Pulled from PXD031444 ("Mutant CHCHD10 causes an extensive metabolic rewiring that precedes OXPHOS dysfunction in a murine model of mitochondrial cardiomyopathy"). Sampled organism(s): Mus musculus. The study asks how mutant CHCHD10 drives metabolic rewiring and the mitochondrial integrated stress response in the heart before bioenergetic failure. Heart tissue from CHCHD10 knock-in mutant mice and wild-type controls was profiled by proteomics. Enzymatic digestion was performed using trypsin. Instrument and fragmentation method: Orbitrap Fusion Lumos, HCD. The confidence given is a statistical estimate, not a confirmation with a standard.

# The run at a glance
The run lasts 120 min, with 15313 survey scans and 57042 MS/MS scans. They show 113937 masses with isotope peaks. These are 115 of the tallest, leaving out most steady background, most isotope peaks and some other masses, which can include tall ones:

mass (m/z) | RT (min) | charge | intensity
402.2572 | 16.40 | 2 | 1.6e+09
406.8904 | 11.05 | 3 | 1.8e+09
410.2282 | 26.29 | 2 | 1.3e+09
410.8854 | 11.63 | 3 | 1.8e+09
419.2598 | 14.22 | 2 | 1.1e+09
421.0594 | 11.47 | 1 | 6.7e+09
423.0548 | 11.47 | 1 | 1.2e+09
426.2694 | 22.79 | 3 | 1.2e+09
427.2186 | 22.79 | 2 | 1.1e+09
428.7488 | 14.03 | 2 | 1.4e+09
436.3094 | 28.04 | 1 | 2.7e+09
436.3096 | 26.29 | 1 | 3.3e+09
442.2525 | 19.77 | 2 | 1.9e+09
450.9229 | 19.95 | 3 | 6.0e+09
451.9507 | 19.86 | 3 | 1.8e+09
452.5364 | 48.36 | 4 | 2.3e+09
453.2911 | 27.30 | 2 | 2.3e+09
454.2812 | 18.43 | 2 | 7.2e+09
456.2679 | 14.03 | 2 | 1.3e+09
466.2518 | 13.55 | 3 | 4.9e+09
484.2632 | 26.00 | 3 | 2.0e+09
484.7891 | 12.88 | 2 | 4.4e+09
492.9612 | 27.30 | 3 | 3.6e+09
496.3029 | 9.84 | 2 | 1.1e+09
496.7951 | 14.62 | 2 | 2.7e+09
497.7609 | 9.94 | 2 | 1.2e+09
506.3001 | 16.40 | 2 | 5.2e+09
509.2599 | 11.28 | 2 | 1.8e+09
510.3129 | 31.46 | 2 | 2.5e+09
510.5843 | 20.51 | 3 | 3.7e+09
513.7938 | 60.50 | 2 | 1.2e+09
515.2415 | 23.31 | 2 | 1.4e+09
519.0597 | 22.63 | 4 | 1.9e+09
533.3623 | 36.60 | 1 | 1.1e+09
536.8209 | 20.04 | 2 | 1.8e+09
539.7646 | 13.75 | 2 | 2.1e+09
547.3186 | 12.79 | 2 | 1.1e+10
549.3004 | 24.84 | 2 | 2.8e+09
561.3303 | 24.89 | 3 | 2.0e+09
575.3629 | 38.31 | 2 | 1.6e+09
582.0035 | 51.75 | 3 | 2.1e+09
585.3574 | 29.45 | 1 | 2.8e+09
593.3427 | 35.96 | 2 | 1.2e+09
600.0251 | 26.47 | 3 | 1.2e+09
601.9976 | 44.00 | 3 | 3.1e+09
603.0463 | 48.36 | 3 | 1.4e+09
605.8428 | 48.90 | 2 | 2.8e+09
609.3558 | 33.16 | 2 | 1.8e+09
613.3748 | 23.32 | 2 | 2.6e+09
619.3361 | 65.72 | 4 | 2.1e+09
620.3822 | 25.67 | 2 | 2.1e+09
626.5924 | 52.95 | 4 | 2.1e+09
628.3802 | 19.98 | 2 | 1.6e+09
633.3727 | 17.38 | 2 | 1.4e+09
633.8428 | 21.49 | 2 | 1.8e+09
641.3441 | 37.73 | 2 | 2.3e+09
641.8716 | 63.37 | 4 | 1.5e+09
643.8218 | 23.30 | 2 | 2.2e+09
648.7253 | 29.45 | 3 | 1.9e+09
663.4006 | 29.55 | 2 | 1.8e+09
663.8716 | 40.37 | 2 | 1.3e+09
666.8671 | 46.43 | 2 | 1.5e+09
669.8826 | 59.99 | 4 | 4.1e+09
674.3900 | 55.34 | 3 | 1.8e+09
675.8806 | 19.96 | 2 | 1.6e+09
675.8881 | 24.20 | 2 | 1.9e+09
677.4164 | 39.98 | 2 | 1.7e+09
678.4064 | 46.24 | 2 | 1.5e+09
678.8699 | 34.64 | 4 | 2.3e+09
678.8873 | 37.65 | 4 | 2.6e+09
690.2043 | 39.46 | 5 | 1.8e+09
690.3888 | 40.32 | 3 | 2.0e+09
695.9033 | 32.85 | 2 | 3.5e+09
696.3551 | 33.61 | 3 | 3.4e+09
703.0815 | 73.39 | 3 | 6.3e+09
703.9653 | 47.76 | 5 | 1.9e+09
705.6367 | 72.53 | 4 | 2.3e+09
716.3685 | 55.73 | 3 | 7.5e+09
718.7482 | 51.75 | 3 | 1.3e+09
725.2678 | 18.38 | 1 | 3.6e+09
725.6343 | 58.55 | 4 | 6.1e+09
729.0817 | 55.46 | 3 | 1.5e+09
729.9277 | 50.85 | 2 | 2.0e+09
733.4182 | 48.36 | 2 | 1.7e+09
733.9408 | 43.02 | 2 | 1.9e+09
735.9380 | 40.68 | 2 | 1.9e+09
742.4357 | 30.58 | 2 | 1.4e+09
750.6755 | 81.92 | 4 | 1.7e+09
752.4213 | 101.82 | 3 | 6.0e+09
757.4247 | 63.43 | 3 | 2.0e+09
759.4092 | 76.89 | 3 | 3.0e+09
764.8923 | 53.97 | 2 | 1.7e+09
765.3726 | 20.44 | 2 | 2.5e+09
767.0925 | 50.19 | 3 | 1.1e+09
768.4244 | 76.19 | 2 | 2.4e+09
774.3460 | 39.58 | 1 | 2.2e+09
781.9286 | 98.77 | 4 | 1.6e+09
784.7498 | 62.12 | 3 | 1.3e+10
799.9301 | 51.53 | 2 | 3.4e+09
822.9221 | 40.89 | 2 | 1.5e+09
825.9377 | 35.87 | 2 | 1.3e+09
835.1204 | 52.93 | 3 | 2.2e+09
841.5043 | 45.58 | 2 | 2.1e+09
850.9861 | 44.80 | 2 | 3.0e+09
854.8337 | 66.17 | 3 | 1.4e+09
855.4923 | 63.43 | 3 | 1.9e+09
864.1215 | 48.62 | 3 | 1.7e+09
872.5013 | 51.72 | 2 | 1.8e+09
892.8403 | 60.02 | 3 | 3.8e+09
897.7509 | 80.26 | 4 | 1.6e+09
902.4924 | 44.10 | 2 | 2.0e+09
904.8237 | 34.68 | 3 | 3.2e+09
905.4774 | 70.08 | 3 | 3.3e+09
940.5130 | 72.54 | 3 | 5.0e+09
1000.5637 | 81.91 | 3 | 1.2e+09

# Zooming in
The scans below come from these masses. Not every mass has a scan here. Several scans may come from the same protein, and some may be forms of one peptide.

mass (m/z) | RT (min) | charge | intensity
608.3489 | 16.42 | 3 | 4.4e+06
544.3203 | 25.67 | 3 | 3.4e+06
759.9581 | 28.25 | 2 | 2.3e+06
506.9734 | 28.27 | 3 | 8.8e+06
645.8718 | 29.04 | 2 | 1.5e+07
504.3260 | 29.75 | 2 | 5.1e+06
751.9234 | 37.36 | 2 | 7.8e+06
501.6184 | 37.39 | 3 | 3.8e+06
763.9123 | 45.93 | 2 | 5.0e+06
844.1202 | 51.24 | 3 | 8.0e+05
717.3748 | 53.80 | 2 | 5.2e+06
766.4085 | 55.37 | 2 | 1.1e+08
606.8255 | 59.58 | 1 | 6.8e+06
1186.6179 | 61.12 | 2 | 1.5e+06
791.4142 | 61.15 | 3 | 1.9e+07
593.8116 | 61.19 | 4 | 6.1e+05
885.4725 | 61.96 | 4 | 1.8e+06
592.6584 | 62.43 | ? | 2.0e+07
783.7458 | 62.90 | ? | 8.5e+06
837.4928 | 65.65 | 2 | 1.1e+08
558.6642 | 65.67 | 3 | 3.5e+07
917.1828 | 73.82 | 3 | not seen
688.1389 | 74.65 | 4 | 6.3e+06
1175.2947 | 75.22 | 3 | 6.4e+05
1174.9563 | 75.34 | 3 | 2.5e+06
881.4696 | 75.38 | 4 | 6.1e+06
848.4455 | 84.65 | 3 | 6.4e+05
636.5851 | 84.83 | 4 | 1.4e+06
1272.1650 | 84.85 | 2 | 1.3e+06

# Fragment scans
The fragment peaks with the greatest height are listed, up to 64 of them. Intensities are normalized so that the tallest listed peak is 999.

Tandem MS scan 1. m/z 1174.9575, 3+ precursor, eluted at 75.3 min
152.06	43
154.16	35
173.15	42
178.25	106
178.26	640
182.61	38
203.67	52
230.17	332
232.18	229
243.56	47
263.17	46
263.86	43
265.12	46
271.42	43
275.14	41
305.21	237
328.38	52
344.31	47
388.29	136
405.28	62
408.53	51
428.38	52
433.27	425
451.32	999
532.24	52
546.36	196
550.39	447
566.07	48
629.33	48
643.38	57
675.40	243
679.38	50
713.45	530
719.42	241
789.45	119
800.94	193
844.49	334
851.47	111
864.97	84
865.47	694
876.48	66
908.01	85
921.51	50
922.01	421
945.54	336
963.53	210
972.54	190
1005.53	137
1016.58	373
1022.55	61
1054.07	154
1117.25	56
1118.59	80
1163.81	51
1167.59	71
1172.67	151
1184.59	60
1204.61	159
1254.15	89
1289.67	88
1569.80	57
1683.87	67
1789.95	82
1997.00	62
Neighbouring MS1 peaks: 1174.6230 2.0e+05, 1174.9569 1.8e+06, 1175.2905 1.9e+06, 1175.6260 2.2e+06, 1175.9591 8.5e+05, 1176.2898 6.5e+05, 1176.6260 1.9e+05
Top hit: (tmtpro)-QLENSEK(tmtpro)YEITYEDGVATMYVK(tmtpro)
ID confidence: confident, 99%
Peaks accounted for: [(451.32, "y1"), (550.39, "y2"), (713.45, "y3"), (844.49, "y4"), (945.54, "y5"), (1016.58, "y6"), (1172.67, "y8"), (433.27, "b1"), (546.36, "b2"), (675.40, "b3"), (789.45, "b4"), (876.48, "b5"), (1005.53, "b6"), (719.42, "b7^2"), (800.94, "b8^2"), (865.47, "b9^2"), (922.01, "b10^2"), (972.54, "b11^2"), (1054.07, "b12^2"), (1118.59, "b13^2"), (1204.61, "b15^2"), (1254.15, "b16^2"), (1289.67, "b17^2"), (963.53, "b11-H2O^2"), (1167.59, "b14-NH3^2"), (405.28, "a1"), (265.12, "internal TY"), (305.21, "tag ion")]

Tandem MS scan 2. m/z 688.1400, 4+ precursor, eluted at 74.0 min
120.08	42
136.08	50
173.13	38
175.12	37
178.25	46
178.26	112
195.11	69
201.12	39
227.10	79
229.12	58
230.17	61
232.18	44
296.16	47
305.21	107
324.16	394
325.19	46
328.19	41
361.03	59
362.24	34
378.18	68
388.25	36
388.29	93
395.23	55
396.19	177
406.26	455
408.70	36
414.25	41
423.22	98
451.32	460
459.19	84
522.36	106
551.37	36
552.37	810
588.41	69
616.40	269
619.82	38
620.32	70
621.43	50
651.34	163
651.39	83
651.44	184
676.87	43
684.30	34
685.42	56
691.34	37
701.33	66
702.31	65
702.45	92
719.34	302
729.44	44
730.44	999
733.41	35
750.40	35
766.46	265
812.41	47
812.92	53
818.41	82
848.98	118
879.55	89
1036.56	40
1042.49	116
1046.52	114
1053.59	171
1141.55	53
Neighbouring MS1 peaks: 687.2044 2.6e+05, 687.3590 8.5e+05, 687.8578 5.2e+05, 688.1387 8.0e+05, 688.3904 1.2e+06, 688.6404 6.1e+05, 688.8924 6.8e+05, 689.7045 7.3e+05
Top hit: (tmtpro)-TPLNPPEPPSNPPEVLDVTK(tmtpro)
ID confidence: confident, 99%
Peaks accounted for: [(451.32, "y1"), (552.37, "y2"), (651.44, "y3"), (766.46, "y4"), (879.55, "y5"), (651.39, "y9^2"), (848.98, "y13^2"), (406.26, "b1"), (616.40, "b3"), (730.44, "b4"), (1053.59, "b7"), (1036.56, "b7-NH3"), (588.41, "a3"), (702.45, "a4"), (173.13, "internal VT-CO"), (195.11, "internal PP"), (201.12, "internal VT"), (227.10, "internal PE"), (229.12, "internal EV"), (324.16, "internal PPE"), (325.19, "internal PLN"), (328.19, "internal VLD"), (396.19, "internal PPSN"), (423.22, "internal PPEV"), (651.34, "internal PPEVLD"), (305.21, "tag ion")]

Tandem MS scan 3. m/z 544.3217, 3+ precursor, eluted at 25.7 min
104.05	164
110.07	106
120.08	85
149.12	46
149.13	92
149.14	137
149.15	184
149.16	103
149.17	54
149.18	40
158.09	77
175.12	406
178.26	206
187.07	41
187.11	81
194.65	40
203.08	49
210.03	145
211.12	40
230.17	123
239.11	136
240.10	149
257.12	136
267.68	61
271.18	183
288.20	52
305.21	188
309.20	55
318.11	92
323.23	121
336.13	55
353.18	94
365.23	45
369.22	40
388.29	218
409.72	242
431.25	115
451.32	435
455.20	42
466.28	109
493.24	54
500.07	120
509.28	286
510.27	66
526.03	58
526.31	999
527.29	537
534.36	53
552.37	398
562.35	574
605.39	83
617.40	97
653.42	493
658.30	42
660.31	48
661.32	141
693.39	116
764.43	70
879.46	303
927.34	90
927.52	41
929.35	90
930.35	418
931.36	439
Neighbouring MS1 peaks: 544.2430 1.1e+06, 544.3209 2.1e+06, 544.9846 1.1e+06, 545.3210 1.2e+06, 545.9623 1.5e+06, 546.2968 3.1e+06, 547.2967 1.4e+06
Top hit: K(tmtpro)EMADVTTK(tmtpro)
ID confidence: fairly confident, 85%
Peaks accounted for: [(451.32, "y1"), (552.37, "y2"), (653.42, "y3"), (562.35, "b2"), (693.39, "b3"), (764.43, "b4"), (879.46, "b5"), (267.68, "y2-H2O^2"), (534.36, "a2"), (318.11, "internal MAD"), (104.05, "immonium M"), (305.21, "tag ion")]

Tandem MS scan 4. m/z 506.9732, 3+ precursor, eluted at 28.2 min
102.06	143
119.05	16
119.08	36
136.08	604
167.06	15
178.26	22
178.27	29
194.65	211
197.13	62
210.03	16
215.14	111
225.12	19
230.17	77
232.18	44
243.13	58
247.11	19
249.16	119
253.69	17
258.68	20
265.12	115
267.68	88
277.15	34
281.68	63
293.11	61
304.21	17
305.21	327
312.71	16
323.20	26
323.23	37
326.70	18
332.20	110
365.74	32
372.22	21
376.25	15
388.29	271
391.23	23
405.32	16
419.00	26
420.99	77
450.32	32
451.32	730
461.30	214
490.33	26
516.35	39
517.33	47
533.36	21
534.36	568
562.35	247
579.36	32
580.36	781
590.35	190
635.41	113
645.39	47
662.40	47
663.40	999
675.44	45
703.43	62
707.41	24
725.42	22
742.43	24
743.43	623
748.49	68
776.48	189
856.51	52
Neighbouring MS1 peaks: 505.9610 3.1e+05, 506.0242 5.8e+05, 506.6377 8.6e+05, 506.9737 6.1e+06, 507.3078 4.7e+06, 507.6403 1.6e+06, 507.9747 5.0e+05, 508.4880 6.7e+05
Top hit: TK(tmtpro)ELYEK(tmtpro)
ID confidence: fairly confident, 95%
Peaks accounted for: [(451.32, "y1"), (580.36, "y2"), (743.43, "y3"), (372.22, "y3^2"), (856.51, "y4"), (534.36, "b2"), (267.68, "b2^2"), (663.40, "b3"), (332.20, "b3^2"), (776.48, "b4"), (562.35, "y2-H2O"), (281.68, "y2-H2O^2"), (725.42, "y3-H2O"), (516.35, "b2-H2O"), (517.33, "b2-NH3"), (258.68, "b2-H2O^2"), (645.39, "b3-H2O"), (323.20, "b3-H2O^2"), (635.41, "a3"), (748.49, "a4"), (215.14, "internal EL-CO"), (225.12, "internal EL-H2O"), (243.13, "internal EL"), (249.16, "internal LY-CO"), (265.12, "internal YE-CO"), (277.15, "internal LY"), (293.11, "internal YE"), (675.44, "internal K(tmtpro)EL"), (102.06, "immonium E"), (136.08, "immonium Y"), (305.21, "tag ion")]

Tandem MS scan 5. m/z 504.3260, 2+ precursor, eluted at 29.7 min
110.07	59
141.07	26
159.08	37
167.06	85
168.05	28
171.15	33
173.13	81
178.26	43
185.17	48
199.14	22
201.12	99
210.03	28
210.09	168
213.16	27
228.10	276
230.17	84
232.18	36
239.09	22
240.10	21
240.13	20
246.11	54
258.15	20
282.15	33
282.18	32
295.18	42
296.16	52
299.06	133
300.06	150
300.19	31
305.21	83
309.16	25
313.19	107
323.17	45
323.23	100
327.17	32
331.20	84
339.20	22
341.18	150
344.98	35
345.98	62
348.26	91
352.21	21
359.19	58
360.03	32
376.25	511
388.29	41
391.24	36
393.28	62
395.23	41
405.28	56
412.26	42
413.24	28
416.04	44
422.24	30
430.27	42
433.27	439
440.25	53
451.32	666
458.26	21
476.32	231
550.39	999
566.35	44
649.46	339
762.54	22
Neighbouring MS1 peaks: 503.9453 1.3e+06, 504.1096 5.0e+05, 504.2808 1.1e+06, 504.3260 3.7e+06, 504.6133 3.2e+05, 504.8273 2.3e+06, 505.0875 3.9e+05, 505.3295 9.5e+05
Top hit: GTSLVVK(tmtpro)
ID confidence: fairly confident, 95%
Peaks accounted for: [(451.32, "y1"), (550.39, "y2"), (649.46, "y3"), (762.54, "y4"), (159.08, "b2"), (246.11, "b3"), (359.19, "b4"), (458.26, "b5"), (141.07, "b2-H2O"), (228.10, "b3-H2O"), (341.18, "b4-H2O"), (440.25, "b5-H2O"), (331.20, "a4"), (430.27, "a5"), (171.15, "internal VV-CO"), (173.13, "internal SL-CO"), (185.17, "internal LV-CO"), (199.14, "internal VV"), (201.12, "internal SL"), (213.16, "internal LV"), (282.18, "internal SLV-H2O"), (300.19, "internal SLV"), (305.21, "tag ion")]

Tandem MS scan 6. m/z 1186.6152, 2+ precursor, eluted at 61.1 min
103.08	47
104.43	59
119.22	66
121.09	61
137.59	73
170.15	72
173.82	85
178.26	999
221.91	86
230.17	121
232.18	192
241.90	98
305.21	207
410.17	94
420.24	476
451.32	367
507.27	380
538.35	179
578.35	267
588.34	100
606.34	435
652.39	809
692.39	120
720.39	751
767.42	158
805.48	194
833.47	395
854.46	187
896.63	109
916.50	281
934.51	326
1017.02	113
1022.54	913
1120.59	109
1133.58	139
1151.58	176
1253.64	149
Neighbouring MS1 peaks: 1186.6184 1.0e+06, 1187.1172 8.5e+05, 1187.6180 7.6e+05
Top hit: (tmtpro)-DSVNLTWTEPASDGGSK(tmtpro)
ID confidence: confident, 99%
Peaks accounted for: [(451.32, "y1"), (538.35, "y2"), (652.39, "y4"), (767.42, "y5"), (854.46, "y6"), (1022.54, "y8"), (1151.58, "y9"), (420.24, "b1"), (507.27, "b2"), (606.34, "b3"), (720.39, "b4"), (833.47, "b5"), (934.51, "b6"), (1120.59, "b7"), (1133.58, "y9-H2O"), (588.34, "b3-H2O"), (916.50, "b6-H2O"), (578.35, "a3"), (692.39, "a4"), (805.48, "a5"), (305.21, "tag ion")]

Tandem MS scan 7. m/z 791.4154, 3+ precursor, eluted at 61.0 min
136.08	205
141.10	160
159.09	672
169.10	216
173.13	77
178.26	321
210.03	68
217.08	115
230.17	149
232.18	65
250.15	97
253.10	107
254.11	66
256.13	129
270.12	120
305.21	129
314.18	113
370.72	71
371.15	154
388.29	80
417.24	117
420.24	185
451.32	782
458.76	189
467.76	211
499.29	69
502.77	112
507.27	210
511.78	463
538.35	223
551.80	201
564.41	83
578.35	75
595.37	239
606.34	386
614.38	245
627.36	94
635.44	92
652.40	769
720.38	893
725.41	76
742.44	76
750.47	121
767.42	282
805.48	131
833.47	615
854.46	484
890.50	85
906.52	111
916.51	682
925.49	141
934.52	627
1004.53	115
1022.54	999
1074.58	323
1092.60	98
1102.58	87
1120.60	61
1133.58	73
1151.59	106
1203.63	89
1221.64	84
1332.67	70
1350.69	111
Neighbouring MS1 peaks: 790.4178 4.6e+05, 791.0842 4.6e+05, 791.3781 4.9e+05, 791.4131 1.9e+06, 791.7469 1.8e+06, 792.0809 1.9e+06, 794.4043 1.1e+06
Same neutral mass as scan 6, at another charge and at about the same time. Recurring here: scan 6's b7, y1, y2, y4, y5, y6, y8 and y9.
Top hit: (tmtpro)-DSVNLTWTEPASDGGSK(tmtpro)
ID confidence: confident, 99%
Peaks accounted for: [(451.32, "y1"), (538.35, "y2"), (595.37, "y3"), (652.40, "y4"), (767.42, "y5"), (854.46, "y6"), (925.49, "y7"), (1022.54, "y8"), (511.78, "y8^2"), (1151.59, "y9"), (420.24, "b1"), (507.27, "b2"), (606.34, "b3"), (720.38, "b4"), (833.47, "b5"), (934.52, "b6"), (1120.60, "b7"), (1221.64, "b8"), (1350.69, "b9"), (1004.53, "y8-H2O"), (502.77, "y8-H2O^2"), (1133.58, "y9-H2O"), (916.51, "b6-H2O"), (1102.58, "b7-H2O"), (1203.63, "b8-H2O"), (1332.67, "b9-H2O"), (578.35, "a3"), (805.48, "a5"), (906.52, "a6"), (1092.60, "a7"), (141.10, "internal PA-CO"), (169.10, "internal PA"), (256.13, "internal PAS"), (159.09, "immonium W"), (305.21, "tag ion")]

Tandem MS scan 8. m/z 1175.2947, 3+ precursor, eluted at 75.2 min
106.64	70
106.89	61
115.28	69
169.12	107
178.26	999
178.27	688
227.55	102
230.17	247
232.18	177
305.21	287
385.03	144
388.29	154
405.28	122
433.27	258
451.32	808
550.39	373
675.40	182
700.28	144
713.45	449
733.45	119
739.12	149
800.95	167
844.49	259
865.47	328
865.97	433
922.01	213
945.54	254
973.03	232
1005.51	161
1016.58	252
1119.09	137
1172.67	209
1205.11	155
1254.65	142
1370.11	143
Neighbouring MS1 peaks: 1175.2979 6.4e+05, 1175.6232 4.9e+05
Top hit: (tmtpro)-QLENSEK(tmtpro)YEITYEDGVATMYVK(tmtpro) via the M+1 peak
ID confidence: confident, 99%
Peaks accounted for: [(451.32, "y1"), (550.39, "y2"), (713.45, "y3"), (844.49, "y4"), (945.54, "y5"), (1016.58, "y6"), (1172.67, "y8"), (433.27, "b1"), (675.40, "b3"), (1005.51, "b6"), (800.95, "b8^2"), (865.47, "b9^2"), (922.01, "b10^2"), (405.28, "a1"), (305.21, "tag ion"), (865.97, "b9^2+i")]

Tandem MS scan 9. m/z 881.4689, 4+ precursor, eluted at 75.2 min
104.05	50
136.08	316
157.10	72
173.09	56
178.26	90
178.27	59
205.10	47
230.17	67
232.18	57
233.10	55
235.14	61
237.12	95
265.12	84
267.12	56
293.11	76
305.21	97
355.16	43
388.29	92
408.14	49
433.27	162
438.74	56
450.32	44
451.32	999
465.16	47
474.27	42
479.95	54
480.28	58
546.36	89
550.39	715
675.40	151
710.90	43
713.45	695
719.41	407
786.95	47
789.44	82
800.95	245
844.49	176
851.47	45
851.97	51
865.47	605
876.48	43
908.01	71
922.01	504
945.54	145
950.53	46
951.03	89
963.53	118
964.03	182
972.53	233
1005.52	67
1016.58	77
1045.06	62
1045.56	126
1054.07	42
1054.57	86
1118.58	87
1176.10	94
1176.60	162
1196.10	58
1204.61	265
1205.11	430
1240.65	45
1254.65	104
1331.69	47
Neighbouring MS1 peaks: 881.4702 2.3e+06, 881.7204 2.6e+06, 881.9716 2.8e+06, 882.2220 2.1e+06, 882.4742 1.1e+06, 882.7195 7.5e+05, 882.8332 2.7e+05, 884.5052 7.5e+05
Same neutral mass as scan 1, in a different charge state and at about the same time. The peaks in common include that scan's b13^2, b15^2, y1, y2, y3, y4, y5 and y6.
Top hit: (tmtpro)-QLENSEK(tmtpro)YEITYEDGVATMYVK(tmtpro)
ID confidence: confident, 99%
Peaks accounted for: [(451.32, "y1"), (550.39, "y2"), (713.45, "y3"), (844.49, "y4"), (945.54, "y5"), (1016.58, "y6"), (433.27, "b1"), (546.36, "b2"), (675.40, "b3"), (789.44, "b4"), (876.48, "b5"), (1005.52, "b6"), (719.41, "b7^2"), (800.95, "b8^2"), (865.47, "b9^2"), (922.01, "b10^2"), (972.53, "b11^2"), (1054.07, "b12^2"), (1118.58, "b13^2"), (1176.10, "b14^2"), (1204.61, "b15^2"), (710.90, "b7-NH3^2"), (963.53, "b11-H2O^2"), (1045.06, "b12-H2O^2"), (1045.56, "b12-NH3^2"), (1196.10, "b15-NH3^2"), (157.10, "internal GV"), (173.09, "internal AT"), (205.10, "internal TM-CO"), (233.10, "internal TM"), (237.12, "internal TY-CO"), (265.12, "internal TY"), (293.11, "internal YE"), (408.14, "internal YED"), (465.16, "internal YEDG"), (104.05, "immonium M"), (136.08, "immonium Y"), (305.21, "tag ion"), (964.03, "b11-H2O^2+i"), (1054.57, "b12^2+i"), (1176.60, "b14^2+i"), (1205.11, "b15^2+i")]

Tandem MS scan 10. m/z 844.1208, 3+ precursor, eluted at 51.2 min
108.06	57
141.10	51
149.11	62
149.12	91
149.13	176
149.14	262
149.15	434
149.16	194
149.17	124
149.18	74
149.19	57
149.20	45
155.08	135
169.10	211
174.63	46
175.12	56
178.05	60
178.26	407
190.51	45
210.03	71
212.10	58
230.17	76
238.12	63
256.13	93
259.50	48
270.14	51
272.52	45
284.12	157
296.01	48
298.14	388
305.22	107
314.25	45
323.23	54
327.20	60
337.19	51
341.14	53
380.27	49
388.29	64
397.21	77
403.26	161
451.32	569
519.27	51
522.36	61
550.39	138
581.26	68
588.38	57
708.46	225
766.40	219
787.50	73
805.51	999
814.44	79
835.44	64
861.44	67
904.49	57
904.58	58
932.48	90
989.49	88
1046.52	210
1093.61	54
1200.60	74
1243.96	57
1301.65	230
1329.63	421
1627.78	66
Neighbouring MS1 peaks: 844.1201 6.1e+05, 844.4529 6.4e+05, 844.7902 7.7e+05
Top hit: FRVLAC(cam)NAGGPGEPAEVPGTVK(tmtpro)
ID confidence: confident, 99%
Peaks accounted for: [(451.32, "y1"), (550.39, "y2"), (708.46, "y4"), (805.51, "y5"), (403.26, "y5^2"), (904.58, "y6"), (861.44, "b7"), (932.48, "b8"), (989.49, "b9"), (1046.52, "b10"), (1200.60, "b12"), (1329.63, "b13"), (787.50, "y5-H2O"), (904.49, "a8"), (1301.65, "a13"), (212.10, "internal GGP"), (238.12, "internal PGT-H2O"), (256.13, "internal PGT"), (284.12, "internal PGE"), (298.14, "internal EPA"), (341.14, "internal GPGE"), (397.21, "internal PAEV"), (581.26, "internal PGEPAE"), (305.22, "tag ion")]

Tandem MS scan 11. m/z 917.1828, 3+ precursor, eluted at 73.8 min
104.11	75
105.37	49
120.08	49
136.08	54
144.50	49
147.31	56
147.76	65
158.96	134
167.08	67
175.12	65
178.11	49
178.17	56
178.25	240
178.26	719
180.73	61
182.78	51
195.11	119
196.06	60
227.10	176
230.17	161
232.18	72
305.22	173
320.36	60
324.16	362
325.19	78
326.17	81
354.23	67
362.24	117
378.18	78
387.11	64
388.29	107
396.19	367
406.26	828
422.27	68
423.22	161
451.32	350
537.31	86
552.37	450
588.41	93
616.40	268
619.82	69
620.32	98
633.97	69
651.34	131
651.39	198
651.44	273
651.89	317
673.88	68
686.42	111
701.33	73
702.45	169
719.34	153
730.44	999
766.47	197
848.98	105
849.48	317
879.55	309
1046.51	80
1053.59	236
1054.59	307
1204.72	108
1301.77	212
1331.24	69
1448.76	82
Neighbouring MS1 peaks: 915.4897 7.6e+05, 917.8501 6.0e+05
Same neutral mass as scan 2, at another charge and at about the same time. Recurring here: scan 2's b7, y1, y2, y3, y4, y5, y9^2 and y13^2.
Top hit: (tmtpro)-TPLNPPEPPSNPPEVLDVTK(tmtpro)
ID confidence: confident, 99%
Peaks accounted for: [(451.32, "y1"), (552.37, "y2"), (651.44, "y3"), (766.47, "y4"), (879.55, "y5"), (1204.72, "y8"), (1301.77, "y9"), (651.39, "y9^2"), (848.98, "y13^2"), (406.26, "b1"), (616.40, "b3"), (730.44, "b4"), (1053.59, "b7"), (1448.76, "b11"), (588.41, "a3"), (702.45, "a4"), (195.11, "internal PP"), (227.10, "internal PE"), (324.16, "internal PPE"), (325.19, "internal PLN"), (326.17, "internal PEV"), (396.19, "internal PPSN"), (423.22, "internal PPEV"), (651.34, "internal PPEVLD"), (305.22, "tag ion"), (1054.59, "b7+i")]

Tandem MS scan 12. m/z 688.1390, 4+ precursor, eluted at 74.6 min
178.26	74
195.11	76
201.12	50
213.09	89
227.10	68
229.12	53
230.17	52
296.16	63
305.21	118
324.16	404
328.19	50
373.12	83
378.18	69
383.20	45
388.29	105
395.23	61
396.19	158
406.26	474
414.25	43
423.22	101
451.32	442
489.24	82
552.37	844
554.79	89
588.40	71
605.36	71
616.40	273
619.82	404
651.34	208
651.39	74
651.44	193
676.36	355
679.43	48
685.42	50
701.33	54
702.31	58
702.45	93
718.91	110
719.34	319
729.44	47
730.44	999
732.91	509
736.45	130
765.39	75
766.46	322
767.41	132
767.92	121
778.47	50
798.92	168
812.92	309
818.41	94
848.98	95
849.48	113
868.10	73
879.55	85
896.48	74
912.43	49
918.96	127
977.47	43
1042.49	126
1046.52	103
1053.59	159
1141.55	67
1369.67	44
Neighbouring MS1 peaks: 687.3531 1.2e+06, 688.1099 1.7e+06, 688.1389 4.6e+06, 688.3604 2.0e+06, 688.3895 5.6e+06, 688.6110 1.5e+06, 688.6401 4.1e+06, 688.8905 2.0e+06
The same neutral mass as scan 11, in a different charge state. The peaks in common include that scan's b7, y1, y2, y3, y4, y5, y9^2 and y13^2.
Top hit: (tmtpro)-TPLNPPEPPSNPPEVLDVTK(tmtpro)
ID confidence: confident, 99%
Peaks accounted for: [(451.32, "y1"), (552.37, "y2"), (651.44, "y3"), (766.46, "y4"), (879.55, "y5"), (651.39, "y9^2"), (848.98, "y13^2"), (406.26, "b1"), (616.40, "b3"), (730.44, "b4"), (1053.59, "b7"), (588.40, "a3"), (702.45, "a4"), (324.16, "internal PPE"), (328.19, "internal VLD"), (396.19, "internal PPSN"), (423.22, "internal PPEV"), (651.34, "internal PPEVLD"), (305.21, "tag ion"), (849.48, "y13^2+i")]

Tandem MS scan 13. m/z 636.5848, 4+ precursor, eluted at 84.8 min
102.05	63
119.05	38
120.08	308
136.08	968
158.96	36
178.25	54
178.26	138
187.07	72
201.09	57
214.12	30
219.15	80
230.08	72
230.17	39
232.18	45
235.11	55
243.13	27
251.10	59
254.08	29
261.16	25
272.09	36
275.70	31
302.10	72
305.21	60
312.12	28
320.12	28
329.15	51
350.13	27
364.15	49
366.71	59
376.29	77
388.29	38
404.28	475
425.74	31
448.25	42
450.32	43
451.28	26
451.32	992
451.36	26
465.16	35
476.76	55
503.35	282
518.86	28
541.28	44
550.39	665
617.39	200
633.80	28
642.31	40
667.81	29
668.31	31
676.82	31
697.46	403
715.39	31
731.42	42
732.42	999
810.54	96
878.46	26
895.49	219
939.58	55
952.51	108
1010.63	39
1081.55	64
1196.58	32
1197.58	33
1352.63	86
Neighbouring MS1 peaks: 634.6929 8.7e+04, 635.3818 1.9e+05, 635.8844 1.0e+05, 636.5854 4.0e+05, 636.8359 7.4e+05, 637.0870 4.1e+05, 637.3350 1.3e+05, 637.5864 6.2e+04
Top hit: (tmtpro)-VVNDYGEDSSYAELFVK(tmtpro)
ID confidence: confident, 99%
Peaks accounted for: [(451.32, "y1"), (550.39, "y2"), (275.70, "y2^2"), (697.46, "y3"), (810.54, "y4"), (939.58, "y5"), (1010.63, "y6"), (404.28, "b1"), (503.35, "b2"), (617.39, "b3"), (732.42, "b4"), (895.49, "b5"), (952.51, "b6"), (1081.55, "b7"), (1196.58, "b8"), (715.39, "b4-NH3"), (878.46, "b5-NH3"), (1352.63, "b10-H2O"), (376.29, "a1"), (187.07, "internal GE"), (201.09, "internal AE"), (214.12, "internal VN"), (230.08, "internal ND"), (235.11, "internal YA"), (243.13, "internal EL"), (251.10, "internal SY"), (261.16, "internal LF"), (302.10, "internal GED"), (329.15, "internal VND"), (350.13, "internal YGE"), (364.15, "internal YAE"), (465.16, "internal DYGE"), (102.05, "immonium E"), (120.08, "immonium F"), (136.08, "immonium Y"), (305.21, "tag ion"), (1197.58, "b8+i")]

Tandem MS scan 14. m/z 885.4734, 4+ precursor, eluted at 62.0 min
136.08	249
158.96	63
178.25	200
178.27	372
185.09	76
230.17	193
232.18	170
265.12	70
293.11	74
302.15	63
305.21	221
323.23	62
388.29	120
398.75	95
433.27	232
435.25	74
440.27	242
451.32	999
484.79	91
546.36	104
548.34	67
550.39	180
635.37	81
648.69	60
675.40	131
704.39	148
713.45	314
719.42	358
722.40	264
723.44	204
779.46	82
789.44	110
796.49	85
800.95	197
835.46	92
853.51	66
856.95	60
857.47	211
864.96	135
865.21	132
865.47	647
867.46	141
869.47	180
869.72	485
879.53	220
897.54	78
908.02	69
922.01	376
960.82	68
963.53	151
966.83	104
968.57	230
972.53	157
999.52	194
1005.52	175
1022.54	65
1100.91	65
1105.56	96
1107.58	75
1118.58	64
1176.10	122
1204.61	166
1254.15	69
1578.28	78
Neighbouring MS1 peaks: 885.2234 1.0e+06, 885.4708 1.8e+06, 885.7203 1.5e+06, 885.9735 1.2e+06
Against scan 1, the neutral mass is about 16.01 Da heavier. The peaks in common include that scan's b10^2, b11^2, b13^2, b15^2, b16^2, y1, y2 and y3.
Top hit: (tmtpro)-QLENSEK(tmtpro)YEITYEDGVATM(ox)YVK(tmtpro)
ID confidence: fairly confident, 90%
Peaks accounted for: [(451.32, "y1"), (550.39, "y2"), (713.45, "y3"), (433.27, "b1"), (546.36, "b2"), (675.40, "b3"), (789.44, "b4"), (1005.52, "b6"), (719.42, "b7^2"), (800.95, "b8^2"), (865.47, "b9^2"), (922.01, "b10^2"), (972.53, "b11^2"), (1118.58, "b13^2"), (1176.10, "b14^2"), (1204.61, "b15^2"), (1254.15, "b16^2"), (796.49, "y4-CH4SO"), (897.54, "y5-CH4SO"), (968.57, "y6-CH4SO"), (856.95, "b9-NH3^2"), (963.53, "b11-H2O^2"), (869.47, "parent-CH4SO^4"), (265.12, "internal TY"), (293.11, "internal YE"), (136.08, "immonium Y"), (305.21, "tag ion"), (869.72, "parent-CH4SO^4+i")]

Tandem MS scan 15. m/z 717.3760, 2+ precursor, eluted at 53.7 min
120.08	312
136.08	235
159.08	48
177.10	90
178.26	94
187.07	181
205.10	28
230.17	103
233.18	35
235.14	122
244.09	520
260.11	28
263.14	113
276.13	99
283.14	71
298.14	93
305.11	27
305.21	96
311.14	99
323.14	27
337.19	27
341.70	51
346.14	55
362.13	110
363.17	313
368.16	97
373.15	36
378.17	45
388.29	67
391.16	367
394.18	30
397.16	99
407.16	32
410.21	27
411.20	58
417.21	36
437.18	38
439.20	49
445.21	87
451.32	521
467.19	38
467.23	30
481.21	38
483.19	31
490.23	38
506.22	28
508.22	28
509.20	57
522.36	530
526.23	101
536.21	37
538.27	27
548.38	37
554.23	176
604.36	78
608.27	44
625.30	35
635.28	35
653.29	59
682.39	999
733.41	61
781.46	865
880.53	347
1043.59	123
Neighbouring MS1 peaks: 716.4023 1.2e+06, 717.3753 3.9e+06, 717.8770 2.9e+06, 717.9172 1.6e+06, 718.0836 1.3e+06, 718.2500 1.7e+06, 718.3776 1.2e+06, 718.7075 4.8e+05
Top hit: DAGFYVVC(cam)AK(tmtpro)
ID confidence: confident, 99%
Peaks accounted for: [(451.32, "y1"), (522.36, "y2"), (682.39, "y3"), (781.46, "y4"), (880.53, "y5"), (1043.59, "y6"), (187.07, "b2"), (244.09, "b3"), (391.16, "b4"), (554.23, "b5"), (653.29, "b6"), (373.15, "b4-H2O"), (536.21, "b5-H2O"), (635.28, "b6-H2O"), (159.08, "a2"), (363.17, "a4"), (526.23, "a5"), (625.30, "a6"), (177.10, "internal GF-CO"), (205.10, "internal GF"), (235.14, "internal YV-CO"), (260.11, "internal VC(cam)"), (263.14, "internal YV"), (276.13, "internal AGF"), (283.14, "internal FY-CO"), (311.14, "internal FY"), (368.16, "internal GFY"), (410.21, "internal FYV"), (439.20, "internal AGFY"), (467.23, "internal GFYV"), (120.08, "immonium F"), (136.08, "immonium Y"), (305.21, "tag ion")]

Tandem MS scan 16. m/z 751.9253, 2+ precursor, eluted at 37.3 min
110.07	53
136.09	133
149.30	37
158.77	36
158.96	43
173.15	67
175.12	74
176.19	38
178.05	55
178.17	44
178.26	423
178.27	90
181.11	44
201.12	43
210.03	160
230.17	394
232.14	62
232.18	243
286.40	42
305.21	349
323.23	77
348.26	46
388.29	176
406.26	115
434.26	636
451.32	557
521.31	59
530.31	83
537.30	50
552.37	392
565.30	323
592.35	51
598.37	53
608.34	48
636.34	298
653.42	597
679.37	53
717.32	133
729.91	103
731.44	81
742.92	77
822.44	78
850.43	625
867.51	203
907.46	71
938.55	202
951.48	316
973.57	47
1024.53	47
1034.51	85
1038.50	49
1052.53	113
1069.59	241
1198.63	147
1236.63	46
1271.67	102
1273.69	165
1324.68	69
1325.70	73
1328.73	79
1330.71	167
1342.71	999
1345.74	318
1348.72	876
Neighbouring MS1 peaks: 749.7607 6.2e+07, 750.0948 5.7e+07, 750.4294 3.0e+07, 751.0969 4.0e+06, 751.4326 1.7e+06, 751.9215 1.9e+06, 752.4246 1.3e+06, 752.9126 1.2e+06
Relative to scan 3, the neutral mass is about 128.11 Da lighter. Recurring here: scan 3's y1, y2 and y3. Shifted by that mass: scan 3's b3 to 565.30 (b2 here), b4 to 636.34 (b3 here).
Top hit: (tmtpro)-EMADVTTK(tmtpro)
ID confidence: confident, 99%
Peaks accounted for: [(451.32, "y1"), (552.37, "y2"), (653.42, "y3"), (867.51, "y5"), (938.55, "y6"), (1069.59, "y7"), (434.26, "b1"), (565.30, "b2"), (636.34, "b3"), (850.43, "b5"), (951.48, "b6"), (1052.53, "b7"), (1034.51, "b7-H2O"), (406.26, "a1"), (537.30, "a2"), (608.34, "a3"), (822.44, "a5"), (1024.53, "a7"), (742.92, "parent-H2O^2"), (201.12, "internal VT"), (305.21, "tag ion")]

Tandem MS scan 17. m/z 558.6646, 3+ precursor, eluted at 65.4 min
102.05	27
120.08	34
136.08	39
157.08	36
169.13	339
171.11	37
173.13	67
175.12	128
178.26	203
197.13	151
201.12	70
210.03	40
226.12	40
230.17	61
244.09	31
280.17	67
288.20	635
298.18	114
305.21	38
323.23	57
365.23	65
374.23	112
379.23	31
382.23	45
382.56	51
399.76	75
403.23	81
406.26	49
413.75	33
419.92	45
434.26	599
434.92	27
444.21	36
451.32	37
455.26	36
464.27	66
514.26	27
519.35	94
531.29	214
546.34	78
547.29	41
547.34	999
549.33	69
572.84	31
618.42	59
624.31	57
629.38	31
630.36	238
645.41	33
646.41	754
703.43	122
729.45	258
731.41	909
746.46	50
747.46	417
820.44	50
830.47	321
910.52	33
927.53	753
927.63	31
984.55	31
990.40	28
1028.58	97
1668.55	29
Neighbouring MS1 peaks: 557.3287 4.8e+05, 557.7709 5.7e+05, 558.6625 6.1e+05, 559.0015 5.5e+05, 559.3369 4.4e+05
Top hit: (tmtpro)-EIVTPVTVQDLR
ID confidence: confident, 99%
Peaks accounted for: [(175.12, "y1"), (288.20, "y2"), (403.23, "y3"), (531.29, "y4"), (630.36, "y5"), (731.41, "y6"), (830.47, "y7"), (927.53, "y8"), (464.27, "y8^2"), (1028.58, "y9"), (434.26, "b1"), (547.34, "b2"), (646.41, "b3"), (747.46, "b4"), (514.26, "y4-NH3"), (455.26, "y8-H2O^2"), (729.45, "b4-H2O"), (406.26, "a1"), (519.35, "a2"), (618.42, "a3"), (169.13, "internal PV-CO"), (173.13, "internal VT-CO"), (197.13, "internal PV"), (201.12, "internal VT"), (244.09, "internal QD"), (280.17, "internal VTP-H2O"), (298.18, "internal VTP"), (444.21, "internal TVQD"), (102.05, "immonium E"), (305.21, "tag ion")]

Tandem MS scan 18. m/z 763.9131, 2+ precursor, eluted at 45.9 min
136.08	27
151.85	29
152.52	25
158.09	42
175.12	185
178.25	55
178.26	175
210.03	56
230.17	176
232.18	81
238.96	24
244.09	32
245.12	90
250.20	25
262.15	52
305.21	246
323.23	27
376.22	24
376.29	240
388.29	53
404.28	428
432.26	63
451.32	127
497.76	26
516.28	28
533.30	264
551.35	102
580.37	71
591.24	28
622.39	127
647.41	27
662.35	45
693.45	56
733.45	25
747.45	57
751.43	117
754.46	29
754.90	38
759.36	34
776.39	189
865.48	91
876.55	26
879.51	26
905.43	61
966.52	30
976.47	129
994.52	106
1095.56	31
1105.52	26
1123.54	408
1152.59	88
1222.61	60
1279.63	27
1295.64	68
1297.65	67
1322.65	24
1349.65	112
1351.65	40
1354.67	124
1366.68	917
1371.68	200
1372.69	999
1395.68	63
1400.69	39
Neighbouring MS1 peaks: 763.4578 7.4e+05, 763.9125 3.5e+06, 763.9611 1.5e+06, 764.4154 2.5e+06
Top hit: (tmtpro)-VFAENETGLSR
ID confidence: confident, 99%
Peaks accounted for: [(175.12, "y1"), (262.15, "y2"), (432.26, "y4"), (533.30, "y5"), (662.35, "y6"), (776.39, "y7"), (905.43, "y8"), (976.47, "y9"), (1123.54, "y10"), (404.28, "b1"), (551.35, "b2"), (622.39, "b3"), (751.43, "b4"), (865.48, "b5"), (994.52, "b6"), (1095.56, "b7"), (1152.59, "b8"), (158.09, "y1-NH3"), (245.12, "y2-NH3"), (516.28, "y5-NH3"), (759.36, "y7-NH3"), (376.29, "a1"), (966.52, "a6"), (244.09, "internal EN"), (305.21, "tag ion")]

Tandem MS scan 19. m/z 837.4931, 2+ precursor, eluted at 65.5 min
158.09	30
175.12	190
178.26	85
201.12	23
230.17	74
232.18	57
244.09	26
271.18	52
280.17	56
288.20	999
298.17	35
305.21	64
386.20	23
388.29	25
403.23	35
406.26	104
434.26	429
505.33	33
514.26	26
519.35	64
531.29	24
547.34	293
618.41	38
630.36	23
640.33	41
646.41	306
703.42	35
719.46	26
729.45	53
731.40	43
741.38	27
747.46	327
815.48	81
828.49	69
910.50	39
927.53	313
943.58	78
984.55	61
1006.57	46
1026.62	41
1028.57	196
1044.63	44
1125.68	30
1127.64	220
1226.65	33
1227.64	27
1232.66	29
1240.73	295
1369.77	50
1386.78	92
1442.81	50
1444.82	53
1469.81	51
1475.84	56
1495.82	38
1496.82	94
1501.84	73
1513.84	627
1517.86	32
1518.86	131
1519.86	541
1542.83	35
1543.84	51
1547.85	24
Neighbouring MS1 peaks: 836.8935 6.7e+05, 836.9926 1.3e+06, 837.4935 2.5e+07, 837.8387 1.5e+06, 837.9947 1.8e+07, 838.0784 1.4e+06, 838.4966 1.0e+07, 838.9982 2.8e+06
The same neutral mass as scan 17, at another charge and at about the same time. Recurring here: that scan's y1, y2, y3, y4, y5, y6, y8 and y9.
Top hit: (tmtpro)-EIVTPVTVQDLR
ID confidence: confident, 99%
Peaks accounted for: [(175.12, "y1"), (288.20, "y2"), (403.23, "y3"), (531.29, "y4"), (630.36, "y5"), (731.40, "y6"), (927.53, "y8"), (1028.57, "y9"), (1127.64, "y10"), (1240.73, "y11"), (434.26, "b1"), (547.34, "b2"), (646.41, "b3"), (747.46, "b4"), (943.58, "b6"), (1044.63, "b7"), (1386.78, "b10"), (158.09, "y1-NH3"), (271.18, "y2-NH3"), (386.20, "y3-NH3"), (514.26, "y4-NH3"), (910.50, "y8-NH3"), (729.45, "b4-H2O"), (1026.62, "b7-H2O"), (1125.68, "b8-H2O"), (406.26, "a1"), (519.35, "a2"), (618.41, "a3"), (719.46, "a4"), (828.49, "parent-H2O^2"), (201.12, "internal VT"), (244.09, "internal QD"), (280.17, "internal VTP-H2O"), (298.17, "internal VTP"), (640.33, "internal PVTVQD"), (305.21, "tag ion")]

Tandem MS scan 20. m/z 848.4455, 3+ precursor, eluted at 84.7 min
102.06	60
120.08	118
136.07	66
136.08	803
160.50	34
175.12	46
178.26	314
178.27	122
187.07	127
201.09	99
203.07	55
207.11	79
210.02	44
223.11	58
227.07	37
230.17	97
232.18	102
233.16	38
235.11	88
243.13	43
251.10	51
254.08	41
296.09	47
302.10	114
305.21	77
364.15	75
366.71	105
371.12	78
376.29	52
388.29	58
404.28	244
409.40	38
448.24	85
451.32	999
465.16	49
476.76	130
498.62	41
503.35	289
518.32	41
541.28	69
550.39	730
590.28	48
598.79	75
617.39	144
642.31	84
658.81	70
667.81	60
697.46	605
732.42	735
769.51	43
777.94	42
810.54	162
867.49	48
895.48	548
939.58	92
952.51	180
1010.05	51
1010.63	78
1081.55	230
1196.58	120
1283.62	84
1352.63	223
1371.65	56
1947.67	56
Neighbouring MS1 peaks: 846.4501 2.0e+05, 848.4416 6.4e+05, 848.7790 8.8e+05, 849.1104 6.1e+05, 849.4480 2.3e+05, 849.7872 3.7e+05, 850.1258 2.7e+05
Same neutral mass as scan 13, in a different charge state and at about the same time. The peaks in common include that scan's b7, b8, y1, y2, y3, y4, y5 and y6.
Top hit: (tmtpro)-VVNDYGEDSSYAELFVK(tmtpro)
ID confidence: confident, 99%
Peaks accounted for: [(451.32, "y1"), (550.39, "y2"), (697.46, "y3"), (810.54, "y4"), (939.58, "y5"), (1010.63, "y6"), (404.28, "b1"), (503.35, "b2"), (617.39, "b3"), (732.42, "b4"), (895.48, "b5"), (952.51, "b6"), (1081.55, "b7"), (1196.58, "b8"), (1283.62, "b9"), (1352.63, "b10-H2O"), (376.29, "a1"), (867.49, "a5"), (187.07, "internal GE"), (201.09, "internal AE"), (203.07, "internal DS"), (207.11, "internal YA-CO"), (223.11, "internal SY-CO"), (235.11, "internal YA"), (243.13, "internal EL"), (251.10, "internal SY"), (302.10, "internal GED"), (364.15, "internal YAE"), (465.16, "internal DYGE"), (102.06, "immonium E"), (120.08, "immonium F"), (136.08, "immonium Y"), (305.21, "tag ion")]

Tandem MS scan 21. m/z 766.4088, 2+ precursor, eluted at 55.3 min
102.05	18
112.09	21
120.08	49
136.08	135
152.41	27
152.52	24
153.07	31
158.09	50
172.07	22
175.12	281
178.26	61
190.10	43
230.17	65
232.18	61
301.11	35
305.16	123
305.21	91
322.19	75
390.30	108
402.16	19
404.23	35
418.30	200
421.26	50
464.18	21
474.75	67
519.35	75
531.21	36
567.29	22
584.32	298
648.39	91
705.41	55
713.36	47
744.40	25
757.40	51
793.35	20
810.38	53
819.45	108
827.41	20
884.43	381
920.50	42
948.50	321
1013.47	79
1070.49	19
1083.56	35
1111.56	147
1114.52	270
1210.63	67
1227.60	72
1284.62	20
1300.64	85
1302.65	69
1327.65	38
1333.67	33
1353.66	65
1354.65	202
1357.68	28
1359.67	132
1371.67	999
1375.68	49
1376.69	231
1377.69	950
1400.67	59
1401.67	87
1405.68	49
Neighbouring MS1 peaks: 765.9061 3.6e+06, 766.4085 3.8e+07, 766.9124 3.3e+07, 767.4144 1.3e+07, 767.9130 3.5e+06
Top hit: (tmtpro)-LTEGNEYVFR
ID confidence: confident, 99%
Peaks accounted for: [(175.12, "y1"), (322.19, "y2"), (421.26, "y3"), (584.32, "y4"), (713.36, "y5"), (827.41, "y6"), (884.43, "y7"), (1013.47, "y8"), (1114.52, "y9"), (418.30, "b1"), (519.35, "b2"), (648.39, "b3"), (705.41, "b4"), (819.45, "b5"), (948.50, "b6"), (1111.56, "b7"), (1210.63, "b8"), (158.09, "y1-NH3"), (305.16, "y2-NH3"), (404.23, "y3-NH3"), (567.29, "y4-NH3"), (810.38, "y6-NH3"), (390.30, "a1"), (920.50, "a6"), (1083.56, "a7"), (757.40, "parent-H2O^2"), (172.07, "internal GN"), (301.11, "internal EGN"), (402.16, "internal TEGN"), (464.18, "internal GNEY"), (102.05, "immonium E"), (112.09, "immonium R-NH3"), (120.08, "immonium F"), (136.08, "immonium Y"), (305.21, "tag ion")]

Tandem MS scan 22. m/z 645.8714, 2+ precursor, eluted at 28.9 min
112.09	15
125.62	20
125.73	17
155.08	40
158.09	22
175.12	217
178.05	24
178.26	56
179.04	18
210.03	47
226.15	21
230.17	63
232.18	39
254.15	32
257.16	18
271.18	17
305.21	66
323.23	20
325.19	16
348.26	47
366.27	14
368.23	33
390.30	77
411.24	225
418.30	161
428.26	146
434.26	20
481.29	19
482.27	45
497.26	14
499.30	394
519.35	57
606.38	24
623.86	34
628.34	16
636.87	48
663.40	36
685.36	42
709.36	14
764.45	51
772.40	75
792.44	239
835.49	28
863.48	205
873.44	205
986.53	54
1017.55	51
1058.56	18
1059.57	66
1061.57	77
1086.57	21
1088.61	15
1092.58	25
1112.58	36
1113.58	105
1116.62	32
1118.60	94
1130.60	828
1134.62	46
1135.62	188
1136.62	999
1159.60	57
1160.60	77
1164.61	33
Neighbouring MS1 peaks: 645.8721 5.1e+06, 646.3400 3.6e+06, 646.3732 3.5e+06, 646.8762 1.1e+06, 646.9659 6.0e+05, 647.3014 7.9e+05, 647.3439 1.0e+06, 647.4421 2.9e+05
Top hit: (tmtpro)-LTSGEAPGVR
ID confidence: confident, 99%
Peaks accounted for: [(175.12, "y1"), (428.26, "y4"), (499.30, "y5"), (628.34, "y6"), (685.36, "y7"), (772.40, "y8"), (873.44, "y9"), (418.30, "b1"), (519.35, "b2"), (606.38, "b3"), (663.40, "b4"), (792.44, "b5"), (863.48, "b6"), (1017.55, "b8"), (1116.62, "b9"), (158.09, "y1-NH3"), (257.16, "y2-NH3"), (411.24, "y4-NH3"), (482.27, "y5-NH3"), (390.30, "a1"), (764.45, "a5"), (835.49, "a6"), (636.87, "parent-H2O^2"), (254.15, "internal PGV"), (325.19, "internal APGV"), (112.09, "immonium R-NH3"), (305.21, "tag ion")]

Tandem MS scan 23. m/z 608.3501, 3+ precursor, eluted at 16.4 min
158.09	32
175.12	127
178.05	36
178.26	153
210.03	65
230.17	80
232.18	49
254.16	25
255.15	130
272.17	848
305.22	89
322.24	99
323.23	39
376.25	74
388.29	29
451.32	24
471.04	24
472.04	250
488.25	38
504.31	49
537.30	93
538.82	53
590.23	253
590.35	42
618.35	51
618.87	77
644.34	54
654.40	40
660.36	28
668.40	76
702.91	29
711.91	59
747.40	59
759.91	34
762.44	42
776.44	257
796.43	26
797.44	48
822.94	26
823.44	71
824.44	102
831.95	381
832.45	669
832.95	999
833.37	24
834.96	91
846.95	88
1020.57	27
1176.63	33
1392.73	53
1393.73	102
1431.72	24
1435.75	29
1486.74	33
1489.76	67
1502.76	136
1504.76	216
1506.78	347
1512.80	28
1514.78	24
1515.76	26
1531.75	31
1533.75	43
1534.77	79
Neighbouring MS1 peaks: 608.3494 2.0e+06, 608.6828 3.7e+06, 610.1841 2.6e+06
Top hit: (tmtpro)-AQNEK(tmtpro)GVSEPR
ID confidence: confident, 99%
Peaks accounted for: [(175.12, "y1"), (272.17, "y2"), (488.25, "y4"), (644.34, "y6"), (538.82, "y7^2"), (660.36, "y9^2"), (376.25, "b1"), (504.31, "b2"), (618.35, "b3"), (747.40, "b4"), (590.35, "b5^2"), (618.87, "b6^2"), (668.40, "b7^2"), (711.91, "b8^2"), (776.44, "b9^2"), (158.09, "y1-NH3"), (254.16, "y2-H2O"), (255.15, "y2-NH3"), (702.91, "b8-H2O^2"), (305.22, "tag ion")]

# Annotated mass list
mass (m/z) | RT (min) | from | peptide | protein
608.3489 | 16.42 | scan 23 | (tmtpro)-AQNEK(tmtpro)GVSEPR | Ttn
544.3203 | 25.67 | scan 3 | K(tmtpro)EMADVTTK(tmtpro) | Ttn
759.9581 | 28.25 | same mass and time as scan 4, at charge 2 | TK(tmtpro)ELYEK(tmtpro) | Ttn
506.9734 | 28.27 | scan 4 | TK(tmtpro)ELYEK(tmtpro) | Ttn
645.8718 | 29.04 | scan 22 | (tmtpro)-LTSGEAPGVR | Ttn
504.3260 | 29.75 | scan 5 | GTSLVVK(tmtpro) | Ttn
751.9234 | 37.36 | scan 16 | (tmtpro)-EMADVTTK(tmtpro) | Ttn
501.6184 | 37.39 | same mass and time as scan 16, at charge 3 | (tmtpro)-EMADVTTK(tmtpro) | Ttn
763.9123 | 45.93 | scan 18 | (tmtpro)-VFAENETGLSR | Ttn
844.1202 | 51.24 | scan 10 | FRVLAC(cam)NAGGPGEPAEVPGTVK(tmtpro) | Ttn
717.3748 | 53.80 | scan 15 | DAGFYVVC(cam)AK(tmtpro) | Ttn
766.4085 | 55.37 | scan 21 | (tmtpro)-LTEGNEYVFR | Ttn
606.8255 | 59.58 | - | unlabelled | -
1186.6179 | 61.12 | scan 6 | (tmtpro)-DSVNLTWTEPASDGGSK(tmtpro) | Ttn
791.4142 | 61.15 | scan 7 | (tmtpro)-DSVNLTWTEPASDGGSK(tmtpro) | Ttn
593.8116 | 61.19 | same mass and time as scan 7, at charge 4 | (tmtpro)-DSVNLTWTEPASDGGSK(tmtpro) | Ttn
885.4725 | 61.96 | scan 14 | (tmtpro)-QLENSEK(tmtpro)YEITYEDGVATM(ox)YVK(tmtpro) | Ttn
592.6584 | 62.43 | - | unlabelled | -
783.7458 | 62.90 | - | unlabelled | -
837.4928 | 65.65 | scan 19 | (tmtpro)-EIVTPVTVQDLR | Ttn
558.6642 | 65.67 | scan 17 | (tmtpro)-EIVTPVTVQDLR | Ttn
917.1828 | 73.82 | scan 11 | (tmtpro)-TPLNPPEPPSNPPEVLDVTK(tmtpro) | Ttn
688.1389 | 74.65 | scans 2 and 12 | (tmtpro)-TPLNPPEPPSNPPEVLDVTK(tmtpro) | Ttn
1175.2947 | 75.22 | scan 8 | (tmtpro)-QLENSEK(tmtpro)YEITYEDGVATMYVK(tmtpro) via the M+1 peak | Ttn
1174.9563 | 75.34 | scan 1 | (tmtpro)-QLENSEK(tmtpro)YEITYEDGVATMYVK(tmtpro) | Ttn
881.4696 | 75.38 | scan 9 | (tmtpro)-QLENSEK(tmtpro)YEITYEDGVATMYVK(tmtpro) | Ttn
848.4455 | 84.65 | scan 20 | (tmtpro)-VVNDYGEDSSYAELFVK(tmtpro) | Ttn
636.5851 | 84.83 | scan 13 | (tmtpro)-VVNDYGEDSSYAELFVK(tmtpro) | Ttn
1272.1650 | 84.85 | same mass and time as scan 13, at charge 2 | (tmtpro)-VVNDYGEDSSYAELFVK(tmtpro) | Ttn

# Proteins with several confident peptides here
- Scans 1, 2, 3, 4, 5, 6, 7, 8, 9, 10, 11, 12, 13, 14, 15, 16, 17, 18, 19, 20, 21, 22 and 23: 15 peptides of Titin (Ttn, A2ASS6). These scans cover residues 31500-31522, 31685-31694, 31894-31915, 32073-32079, 32113-32132, 32294-32304, 32316-32334, 32884-32893, 32925-32941, 33033-33039, 33397-33418 and 33432-33448 of its 35213 residues.